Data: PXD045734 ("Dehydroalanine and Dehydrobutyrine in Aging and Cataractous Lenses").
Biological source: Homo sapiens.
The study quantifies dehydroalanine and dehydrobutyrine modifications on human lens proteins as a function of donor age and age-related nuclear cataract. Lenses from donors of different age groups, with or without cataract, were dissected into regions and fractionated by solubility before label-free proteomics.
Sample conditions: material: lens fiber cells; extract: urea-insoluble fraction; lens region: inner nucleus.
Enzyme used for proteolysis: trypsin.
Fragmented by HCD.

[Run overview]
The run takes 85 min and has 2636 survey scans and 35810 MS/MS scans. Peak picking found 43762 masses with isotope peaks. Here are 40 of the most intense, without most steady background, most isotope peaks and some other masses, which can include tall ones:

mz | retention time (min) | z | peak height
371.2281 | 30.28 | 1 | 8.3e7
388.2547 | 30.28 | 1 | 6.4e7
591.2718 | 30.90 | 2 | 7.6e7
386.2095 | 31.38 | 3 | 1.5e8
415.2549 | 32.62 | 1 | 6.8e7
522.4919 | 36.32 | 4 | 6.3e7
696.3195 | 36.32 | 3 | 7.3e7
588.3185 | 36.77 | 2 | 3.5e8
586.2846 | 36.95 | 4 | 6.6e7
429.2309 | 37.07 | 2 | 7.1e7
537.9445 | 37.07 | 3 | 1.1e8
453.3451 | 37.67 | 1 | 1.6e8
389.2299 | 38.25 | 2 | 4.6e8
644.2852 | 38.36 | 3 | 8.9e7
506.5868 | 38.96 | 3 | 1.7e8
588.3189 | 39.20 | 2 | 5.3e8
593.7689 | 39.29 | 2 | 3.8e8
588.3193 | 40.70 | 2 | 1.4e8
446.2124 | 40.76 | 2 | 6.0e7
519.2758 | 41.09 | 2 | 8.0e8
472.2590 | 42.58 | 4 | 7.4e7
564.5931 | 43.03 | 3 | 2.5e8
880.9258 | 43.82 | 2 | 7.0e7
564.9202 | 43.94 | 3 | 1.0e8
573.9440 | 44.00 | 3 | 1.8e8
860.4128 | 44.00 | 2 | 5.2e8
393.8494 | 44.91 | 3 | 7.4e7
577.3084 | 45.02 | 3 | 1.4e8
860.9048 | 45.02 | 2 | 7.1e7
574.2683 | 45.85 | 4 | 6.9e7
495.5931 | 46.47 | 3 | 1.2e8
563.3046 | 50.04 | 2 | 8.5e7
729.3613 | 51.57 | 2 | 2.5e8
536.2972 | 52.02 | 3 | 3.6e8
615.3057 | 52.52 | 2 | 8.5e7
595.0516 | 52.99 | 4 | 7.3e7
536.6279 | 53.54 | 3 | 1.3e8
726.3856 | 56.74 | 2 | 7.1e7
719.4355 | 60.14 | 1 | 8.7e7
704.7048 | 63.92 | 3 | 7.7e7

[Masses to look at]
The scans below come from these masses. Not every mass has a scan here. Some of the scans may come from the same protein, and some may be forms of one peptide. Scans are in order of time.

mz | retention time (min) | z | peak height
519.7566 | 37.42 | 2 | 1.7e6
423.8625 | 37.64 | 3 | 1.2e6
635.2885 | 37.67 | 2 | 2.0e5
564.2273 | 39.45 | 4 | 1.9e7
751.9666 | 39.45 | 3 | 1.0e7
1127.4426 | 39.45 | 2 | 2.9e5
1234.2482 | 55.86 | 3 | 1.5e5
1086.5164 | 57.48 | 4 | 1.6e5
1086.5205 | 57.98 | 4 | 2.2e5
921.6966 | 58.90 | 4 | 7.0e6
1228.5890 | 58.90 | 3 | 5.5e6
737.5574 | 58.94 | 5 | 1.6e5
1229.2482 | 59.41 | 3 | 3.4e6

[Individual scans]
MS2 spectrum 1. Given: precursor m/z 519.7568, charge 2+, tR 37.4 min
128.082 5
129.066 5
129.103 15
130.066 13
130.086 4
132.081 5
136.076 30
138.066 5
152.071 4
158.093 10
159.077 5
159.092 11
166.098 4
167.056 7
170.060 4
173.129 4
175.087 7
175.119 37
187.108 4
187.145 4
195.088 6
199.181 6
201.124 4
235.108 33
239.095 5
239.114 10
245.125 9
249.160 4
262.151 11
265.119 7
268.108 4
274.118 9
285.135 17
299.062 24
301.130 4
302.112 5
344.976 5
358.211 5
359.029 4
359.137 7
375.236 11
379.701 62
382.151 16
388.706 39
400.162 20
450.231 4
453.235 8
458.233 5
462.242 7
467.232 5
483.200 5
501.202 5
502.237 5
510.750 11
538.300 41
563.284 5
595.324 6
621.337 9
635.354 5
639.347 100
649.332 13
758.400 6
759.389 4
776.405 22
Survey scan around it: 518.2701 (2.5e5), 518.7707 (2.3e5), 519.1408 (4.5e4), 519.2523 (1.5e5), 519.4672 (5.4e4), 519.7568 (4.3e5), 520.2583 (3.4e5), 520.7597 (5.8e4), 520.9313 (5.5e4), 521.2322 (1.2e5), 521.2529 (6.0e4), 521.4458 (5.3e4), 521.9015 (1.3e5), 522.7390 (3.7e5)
Suggested sequence: DFHTYLSR
Chance of being right: 0.99
Marked peaks:
- 136.076: Imm-Y
- 158.093: y1-NH3
- 173.129: LS-CO internal
- 175.119: y1
- 201.124: LS internal
- 235.108: a2
- 239.114: HT internal
- 245.125: y2-NH3
- 262.151: y2
- 265.119: TY internal
- 285.135: FH internal
- 358.211: y3-NH3
- 375.236: y3
- 379.701: y6-H2O++
- 382.151: b3-H2O
- 388.706: y6++
- 400.162: b3
- 453.235: y7-H2O++
- 462.242: y7++
- 483.200: b4-H2O
- 510.750: precursor-H2O++
- 538.300: y4
- 621.337: y5-H2O
- 639.347: y5
- 758.400: y6-H2O
- 776.405: y6

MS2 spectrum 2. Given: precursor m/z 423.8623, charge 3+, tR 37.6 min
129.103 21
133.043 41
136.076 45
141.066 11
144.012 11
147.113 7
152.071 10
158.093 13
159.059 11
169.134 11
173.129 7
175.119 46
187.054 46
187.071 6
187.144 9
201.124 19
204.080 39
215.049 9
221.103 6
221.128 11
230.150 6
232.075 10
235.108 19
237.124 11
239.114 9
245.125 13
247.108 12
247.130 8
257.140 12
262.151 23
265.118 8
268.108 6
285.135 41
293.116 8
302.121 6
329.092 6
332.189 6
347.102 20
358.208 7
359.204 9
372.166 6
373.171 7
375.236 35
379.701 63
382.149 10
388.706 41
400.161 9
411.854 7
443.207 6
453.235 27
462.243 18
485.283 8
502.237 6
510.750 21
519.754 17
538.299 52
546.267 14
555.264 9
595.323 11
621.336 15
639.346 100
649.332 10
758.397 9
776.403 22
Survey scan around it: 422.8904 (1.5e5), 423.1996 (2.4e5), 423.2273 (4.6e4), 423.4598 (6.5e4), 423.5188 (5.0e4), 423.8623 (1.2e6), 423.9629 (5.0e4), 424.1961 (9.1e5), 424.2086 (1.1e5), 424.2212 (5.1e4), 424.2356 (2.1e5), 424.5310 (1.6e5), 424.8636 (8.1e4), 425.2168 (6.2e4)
Relative to scan 1, this peptide measures about 231.07 Da heavier. Recurring here: that scan's y1, y2, y3, y4, y5, y6, y6++ and y7++.
Suggested sequence: C(+57.02)ADFHTYLSR
Chance of being right: 0.99
Marked peaks:
- 133.043: a1
- 136.076: Imm-Y
- 158.093: y1-NH3
- 173.129: LS-CO internal
- 175.119: y1
- 187.071: AD internal
- 201.124: LS internal
- 204.080: a2
- 221.103: HT-H2O internal
- 232.075: b2
- 237.124: TY-CO internal
- 239.114: HT internal
- 245.125: y2-NH3
- 247.108: TY-H2O internal
- 257.140: FH-CO internal
- 262.151: y2
- 265.118: TY internal
- 285.135: FH internal
- 329.092: b3-H2O
- 347.102: b3
- 358.208: y3-NH3
- 375.236: y3
- 379.701: y6-H2O++
- 388.706: y6++
- 400.161: DFH internal
- 453.235: y7-H2O++
- 462.243: y7++
- 510.750: y8-H2O++
- 519.754: y8++
- 538.299: y4
- 546.267: y9-H2O++
- 621.336: y5-H2O
- 639.346: y5
- 758.397: y6-H2O
- 776.403: y6

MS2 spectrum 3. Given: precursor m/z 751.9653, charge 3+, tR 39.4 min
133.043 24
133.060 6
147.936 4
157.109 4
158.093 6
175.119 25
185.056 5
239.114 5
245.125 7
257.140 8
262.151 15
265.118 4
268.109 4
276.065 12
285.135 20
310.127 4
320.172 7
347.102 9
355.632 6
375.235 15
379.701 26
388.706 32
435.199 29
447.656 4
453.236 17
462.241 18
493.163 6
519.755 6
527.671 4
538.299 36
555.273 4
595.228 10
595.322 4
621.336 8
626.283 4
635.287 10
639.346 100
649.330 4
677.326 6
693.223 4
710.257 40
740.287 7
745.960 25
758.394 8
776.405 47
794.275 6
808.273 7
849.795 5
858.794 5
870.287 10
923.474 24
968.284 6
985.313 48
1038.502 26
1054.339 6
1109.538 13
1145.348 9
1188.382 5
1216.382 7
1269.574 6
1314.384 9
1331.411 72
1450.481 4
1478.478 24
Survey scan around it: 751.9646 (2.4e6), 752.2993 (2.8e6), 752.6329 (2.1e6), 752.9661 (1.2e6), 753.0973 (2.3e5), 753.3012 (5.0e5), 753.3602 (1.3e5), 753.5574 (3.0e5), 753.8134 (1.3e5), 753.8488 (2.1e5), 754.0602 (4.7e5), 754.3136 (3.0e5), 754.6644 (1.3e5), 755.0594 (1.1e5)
Against scan 2, the neutral mass is about 984.31 Da heavier. Recurring here: scan 2's y2, y3, y4, y5, y6, y6++, y7++ and y8++. Moved by the same mass: that scan's b2 to 1216.382 (b9 here), b3 to 1331.411 (b10 here).
Suggested sequence: RYDC(+57.02)DC(+57.02)DC(+57.02)ADFHTYLSR
Chance of being right: 0.99
Marked peaks:
- 133.043: Imm-C(cam)
- 157.109: y1-H2O
- 158.093: y1-NH3
- 175.119: y1
- 239.114: HT internal
- 245.125: y2-NH3
- 257.140: FH-CO internal
- 262.151: y2
- 265.118: TY internal
- 276.065: DC(+57.02) internal
- 285.135: FH internal
- 320.172: b2
- 347.102: DC(+57.02)A internal
- 355.632: b5++
- 375.235: y3
- 379.701: y6-H2O++
- 388.706: y6++
- 435.199: b3
- 453.236: y7-H2O++
- 462.241: y7++
- 493.163: b7++
- 519.755: y8++
- 538.299: y4
- 555.273: y9++
- 595.228: b4
- 621.336: y5-H2O
- 626.283: y10-H2O++
- 635.287: y10++
- 639.346: y5
- 710.257: b5
- 745.960: precursor-H2O+++
- 758.394: y6-H2O
- 776.405: y6
- 808.273: b12++
- 849.795: b13-H2O++
- 858.794: b13++
- 870.287: b6
- 923.474: y7
- 968.284: b7-NH3
- 985.313: b7
- 1038.502: y8
- 1109.538: y9
- 1145.348: b8
- 1188.382: a9
- 1216.382: b9
- 1269.574: y10
- 1314.384: b10-NH3
- 1331.411: b10
- 1450.481: a11
- 1478.478: b11

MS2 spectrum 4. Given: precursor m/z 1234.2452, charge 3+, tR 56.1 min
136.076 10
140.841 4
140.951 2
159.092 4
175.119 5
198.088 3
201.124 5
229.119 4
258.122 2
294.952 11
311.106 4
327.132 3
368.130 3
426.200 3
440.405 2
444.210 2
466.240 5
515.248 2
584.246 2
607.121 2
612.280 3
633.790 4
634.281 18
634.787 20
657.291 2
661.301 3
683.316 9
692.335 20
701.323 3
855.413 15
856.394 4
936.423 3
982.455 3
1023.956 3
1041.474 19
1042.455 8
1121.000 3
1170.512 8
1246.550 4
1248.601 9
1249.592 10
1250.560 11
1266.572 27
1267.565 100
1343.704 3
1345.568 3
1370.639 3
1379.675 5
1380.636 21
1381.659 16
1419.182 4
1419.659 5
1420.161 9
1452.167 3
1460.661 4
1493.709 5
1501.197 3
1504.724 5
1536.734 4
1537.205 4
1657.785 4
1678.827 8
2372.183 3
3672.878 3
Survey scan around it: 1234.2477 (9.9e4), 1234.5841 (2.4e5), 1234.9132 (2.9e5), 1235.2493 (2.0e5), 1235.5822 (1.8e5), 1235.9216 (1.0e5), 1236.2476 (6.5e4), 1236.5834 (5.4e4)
Suggested sequence: VEGGTWAVYERPNFAGYM(+15.99)YILPQ(+0.98)GEYPEYQR
Chance of being right: 0.70
Runners-up: VEGGTWAVYERP(+15.99)NFAGYMYILPQ(+0.98)GEYPEYQR (confidence 0.15)
The fragments leave the site open.
Marked peaks (first sequence):
- 136.076: Imm-Y
- 159.092: Imm-W
- 175.119: y1
- 201.124: a2
- 229.119: b2
- 258.122: WA internal
- 311.106: YM(+15.99) internal
- 368.130: GYM(+15.99) internal
- 426.200: b5-H2O
- 444.210: b5
- 466.240: y3
- 612.280: b6-H2O
- 634.281: y10++
- 634.787: y10++ isotope
- 683.316: b7-H2O
- 692.335: y5
- 701.323: b7
- 855.413: y6
- 1041.474: y8
- 1170.512: y9
- 1248.601: b11
- 1267.565: y10
- 1380.636: y11
- 1493.709: y12

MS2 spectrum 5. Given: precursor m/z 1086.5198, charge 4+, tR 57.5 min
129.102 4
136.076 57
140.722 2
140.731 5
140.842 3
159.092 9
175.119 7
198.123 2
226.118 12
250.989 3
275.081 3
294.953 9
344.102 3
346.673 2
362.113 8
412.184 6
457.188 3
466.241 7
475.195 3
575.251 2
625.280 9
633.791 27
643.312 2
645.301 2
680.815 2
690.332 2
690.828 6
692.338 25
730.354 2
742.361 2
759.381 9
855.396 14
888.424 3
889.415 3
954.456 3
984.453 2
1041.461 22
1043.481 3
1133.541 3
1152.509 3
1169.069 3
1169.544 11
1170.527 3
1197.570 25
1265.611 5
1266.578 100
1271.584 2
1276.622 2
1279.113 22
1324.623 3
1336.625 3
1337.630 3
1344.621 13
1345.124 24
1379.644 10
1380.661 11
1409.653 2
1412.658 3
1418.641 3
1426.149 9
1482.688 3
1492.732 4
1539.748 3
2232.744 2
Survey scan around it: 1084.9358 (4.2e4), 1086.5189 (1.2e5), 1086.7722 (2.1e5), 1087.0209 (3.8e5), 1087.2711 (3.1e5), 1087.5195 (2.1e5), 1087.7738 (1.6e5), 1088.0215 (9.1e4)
Suggested sequence: C(+57.02)NSIK(+57.02)VEGGTWAVYERPNFAGYMYILPQGEYPEYQR
Chance of being right: 0.70
Marked peaks:
- 136.076: Imm-Y
- 159.092: Imm-W
- 175.119: y1
- 198.123: PQ-CO internal
- 226.118: PQ internal
- 275.081: b2
- 344.102: b3-H2O
- 346.673: y5++
- 362.113: b3
- 412.184: PQGE internal
- 457.188: b4-H2O
- 466.241: y3
- 475.195: b4
- 625.280: y10-NH3++
- 633.791: y10++
- 645.301: b11++
- 680.815: b12++
- 690.332: y11++
- 692.338: y5
- 730.354: b13++
- 742.361: b6-NH3
- 759.381: b6
- 855.396: y6
- 888.424: b7
- 954.456: b16++
- 984.453: y7
- 1041.461: y8
- 1133.541: b19++
- 1152.509: y9-NH3
- 1169.069: b20++
- 1197.570: b21++
- 1266.578: y10
- 1271.584: b11-H2O
- 1279.113: b22++
- 1344.621: b23++
- 1345.124: b23++ isotope
- 1379.644: y11
- 1426.149: b24++
- 1482.688: b25++
- 1492.732: y12

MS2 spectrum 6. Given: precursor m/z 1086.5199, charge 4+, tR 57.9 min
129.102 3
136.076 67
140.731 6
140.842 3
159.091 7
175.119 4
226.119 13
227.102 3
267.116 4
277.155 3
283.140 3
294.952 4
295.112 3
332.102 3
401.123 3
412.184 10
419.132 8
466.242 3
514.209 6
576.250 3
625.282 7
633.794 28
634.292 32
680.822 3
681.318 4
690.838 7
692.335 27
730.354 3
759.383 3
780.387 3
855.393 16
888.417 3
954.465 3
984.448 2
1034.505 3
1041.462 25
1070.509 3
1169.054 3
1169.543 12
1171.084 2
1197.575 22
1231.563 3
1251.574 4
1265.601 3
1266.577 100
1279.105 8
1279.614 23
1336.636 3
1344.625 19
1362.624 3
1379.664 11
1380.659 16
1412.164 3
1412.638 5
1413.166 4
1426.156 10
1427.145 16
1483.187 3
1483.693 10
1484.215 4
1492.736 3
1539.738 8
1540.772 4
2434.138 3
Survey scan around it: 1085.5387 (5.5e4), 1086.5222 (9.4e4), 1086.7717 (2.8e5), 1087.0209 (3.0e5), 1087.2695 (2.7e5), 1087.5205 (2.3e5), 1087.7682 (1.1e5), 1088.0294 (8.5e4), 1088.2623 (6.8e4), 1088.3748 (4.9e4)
Suggested sequence: (+57.02)-C(+57.02)NSIKVEGGTWAVYERPNFAGYMYILPQGEYPEYQR
Chance of being right: 0.65
Marked peaks:
- 136.076: Imm-Y
- 159.091: Imm-W
- 175.119: y1
- 226.119: PQ internal
- 227.102: PE internal
- 267.116: YM-CO internal
- 277.155: YI internal
- 283.140: PQG internal
- 295.112: YM internal
- 332.102: b2
- 401.123: b3-H2O
- 412.184: PQGE internal
- 419.132: b3
- 466.242: y3
- 514.209: b4-H2O
- 625.282: y10-NH3++
- 633.794: y10++
- 634.292: y10++ isotope
- 680.822: b12++
- 681.318: b12++ isotope
- 692.335: y5
- 730.354: b13++
- 759.383: b6
- 855.393: y6
- 888.417: b7
- 954.465: b16++
- 984.448: y7
- 1041.462: y8
- 1169.054: b20++
- 1197.575: b21++
- 1266.577: y10
- 1279.105: b22++
- 1344.625: b23++
- 1362.624: y11-NH3
- 1379.664: y11
- 1380.659: y11 isotope
- 1426.156: b24++
- 1483.187: y24-H2O++
- 1483.693: y24-NH3++
- 1492.736: y12

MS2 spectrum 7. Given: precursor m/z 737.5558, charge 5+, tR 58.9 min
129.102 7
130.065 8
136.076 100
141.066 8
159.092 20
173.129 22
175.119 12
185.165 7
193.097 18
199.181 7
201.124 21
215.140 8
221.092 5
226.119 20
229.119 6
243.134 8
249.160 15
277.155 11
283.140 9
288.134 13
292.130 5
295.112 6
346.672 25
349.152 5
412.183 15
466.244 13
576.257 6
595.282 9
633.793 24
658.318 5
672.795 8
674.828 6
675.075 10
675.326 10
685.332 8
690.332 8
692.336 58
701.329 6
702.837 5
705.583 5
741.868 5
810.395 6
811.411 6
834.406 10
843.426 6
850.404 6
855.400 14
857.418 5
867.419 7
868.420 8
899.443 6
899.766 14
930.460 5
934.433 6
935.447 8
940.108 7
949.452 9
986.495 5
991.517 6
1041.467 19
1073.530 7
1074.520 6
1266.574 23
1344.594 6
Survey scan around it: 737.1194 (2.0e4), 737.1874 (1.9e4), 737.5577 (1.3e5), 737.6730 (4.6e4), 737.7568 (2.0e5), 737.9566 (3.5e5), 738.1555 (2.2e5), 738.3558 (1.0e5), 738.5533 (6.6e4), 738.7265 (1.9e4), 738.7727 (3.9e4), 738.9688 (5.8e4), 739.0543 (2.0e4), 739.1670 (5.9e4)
Suggested sequence: VEGGTWAVYERPNFAGYMYILPQGEYPEYQR
Chance of being right: 0.90
Marked peaks:
- 136.076: Imm-Y
- 159.092: Imm-W
- 175.119: y1
- 193.097: GY-CO internal
- 201.124: a2
- 221.092: GY internal
- 226.119: PQ internal
- 229.119: b2
- 249.160: YI-CO internal
- 277.155: YI internal
- 283.140: PQG internal
- 288.134: TW internal
- 292.130: YQ internal
- 295.112: YM internal
- 346.672: y5++
- 412.183: PQGE internal
- 466.244: y3
- 576.257: y9-H2O++
- 595.282: y4
- 633.793: y10++
- 690.332: y11++
- 692.336: y5
- 701.329: b7
- 855.400: y6
- 949.452: b17++
- 1041.467: y8
- 1266.574: y10

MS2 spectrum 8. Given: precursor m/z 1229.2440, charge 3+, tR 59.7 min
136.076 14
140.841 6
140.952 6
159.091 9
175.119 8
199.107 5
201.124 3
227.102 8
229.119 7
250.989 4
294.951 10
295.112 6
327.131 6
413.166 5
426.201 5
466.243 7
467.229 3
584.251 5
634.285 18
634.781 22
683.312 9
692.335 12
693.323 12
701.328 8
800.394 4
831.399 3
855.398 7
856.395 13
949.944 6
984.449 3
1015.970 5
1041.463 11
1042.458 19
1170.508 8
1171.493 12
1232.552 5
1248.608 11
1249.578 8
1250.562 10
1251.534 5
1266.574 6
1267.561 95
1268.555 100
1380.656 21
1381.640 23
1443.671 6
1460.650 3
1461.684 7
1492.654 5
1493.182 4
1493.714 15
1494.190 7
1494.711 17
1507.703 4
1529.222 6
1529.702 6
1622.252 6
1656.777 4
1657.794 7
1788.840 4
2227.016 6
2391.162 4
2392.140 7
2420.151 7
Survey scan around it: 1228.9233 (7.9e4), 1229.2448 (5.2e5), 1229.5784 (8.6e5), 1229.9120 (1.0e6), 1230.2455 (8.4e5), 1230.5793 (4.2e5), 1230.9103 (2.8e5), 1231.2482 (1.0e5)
Against scan 7, the neutral mass is about 1.97 Da heavier. The peaks in common include scan 7's b2, b7 and y1. Moved by the same mass, divided by the ion's charge: scan 7's y10 to 1268.555, y10++ to 634.781.
Suggested sequence: VEGGTWAVYERPNFAGYMYILPQ(+0.98)GEYPEYQ(+0.98)R
Chance of being right: 0.55
Runners-up: VEGGTWAVYERPN(+0.98)FAGYMYILPQ(+0.98)GEYPEYQR (confidence 0.20); VEGGTWAVYERPN(+0.98)FAGYMYILPQGEYPEYQ(+0.98)R (confidence 0.15)
The fragments leave the site open.
Marked peaks (first sequence):
- 136.076: Imm-Y
- 159.091: Imm-W
- 175.119: y1
- 199.107: PQ(+0.98)-CO internal
- 201.124: a2
- 227.102: PQ(+0.98) internal
- 229.119: b2
- 295.112: YM internal
- 413.166: PQ(+0.98)GE internal
- 426.201: b5-H2O
- 467.229: y3
- 634.781: y10++
- 683.312: b7-H2O
- 693.323: y5
- 701.328: b7
- 800.394: b8
- 856.395: y6
- 1042.458: y8
- 1171.493: y9
- 1248.608: b11
- 1249.578: b22-NH3++
- 1250.562: y10-H2O
- 1251.534: y10-NH3
- 1268.555: y10
- 1381.640: y11
- 1443.671: y23++
- 1493.182: y24++
- 1494.711: y12
- 1657.794: y13
- 1788.840: y14
- 2227.016: y18
- 2420.151: y20-H2O

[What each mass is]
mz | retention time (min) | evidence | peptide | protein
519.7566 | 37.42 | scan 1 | DFHTYLSR | CRYGS
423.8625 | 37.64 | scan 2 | C(+57.02)ADFHTYLSR | CRYGS
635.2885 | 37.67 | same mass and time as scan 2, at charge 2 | C(+57.02)ADFHTYLSR | CRYGS
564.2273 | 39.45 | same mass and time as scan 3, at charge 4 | RYDC(+57.02)DC(+57.02)DC(+57.02)ADFHTYLSR | CRYGS
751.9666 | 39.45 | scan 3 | RYDC(+57.02)DC(+57.02)DC(+57.02)ADFHTYLSR | CRYGS
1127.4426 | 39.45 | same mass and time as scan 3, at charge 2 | RYDC(+57.02)DC(+57.02)DC(+57.02)ADFHTYLSR | CRYGS
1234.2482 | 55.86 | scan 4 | VEGGTWAVYERPNFAGYM(+15.99)YILPQ(+0.98)GEYPEYQR (uncertain) | CRYGS, if the peptide is right
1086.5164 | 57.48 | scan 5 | C(+57.02)NSIK(+57.02)VEGGTWAVYERPNFAGYMYILPQGEYPEYQR (uncertain) | CRYGS, if the peptide is right
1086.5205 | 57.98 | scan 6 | (+57.02)-C(+57.02)NSIKVEGGTWAVYERPNFAGYMYILPQGEYPEYQR (uncertain) | CRYGS, if the peptide is right
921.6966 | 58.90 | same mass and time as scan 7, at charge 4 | VEGGTWAVYERPNFAGYMYILPQGEYPEYQR | CRYGS
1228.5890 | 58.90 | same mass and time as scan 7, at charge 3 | VEGGTWAVYERPNFAGYMYILPQGEYPEYQR | CRYGS
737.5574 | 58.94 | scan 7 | VEGGTWAVYERPNFAGYMYILPQGEYPEYQR | CRYGS
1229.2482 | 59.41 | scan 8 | VEGGTWAVYERPNFAGYMYILPQ(+0.98)GEYPEYQ(+0.98)R (site uncertain) | CRYGS

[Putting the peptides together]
- Scans 1, 2, 3, 7 and 8: 4 peptides of Gamma-crystallin S (CRYGS, P22914). These scans cover residues 20-36 and 42-72 of its 178 residues. Scans 4, 5 and 6 may belong here too.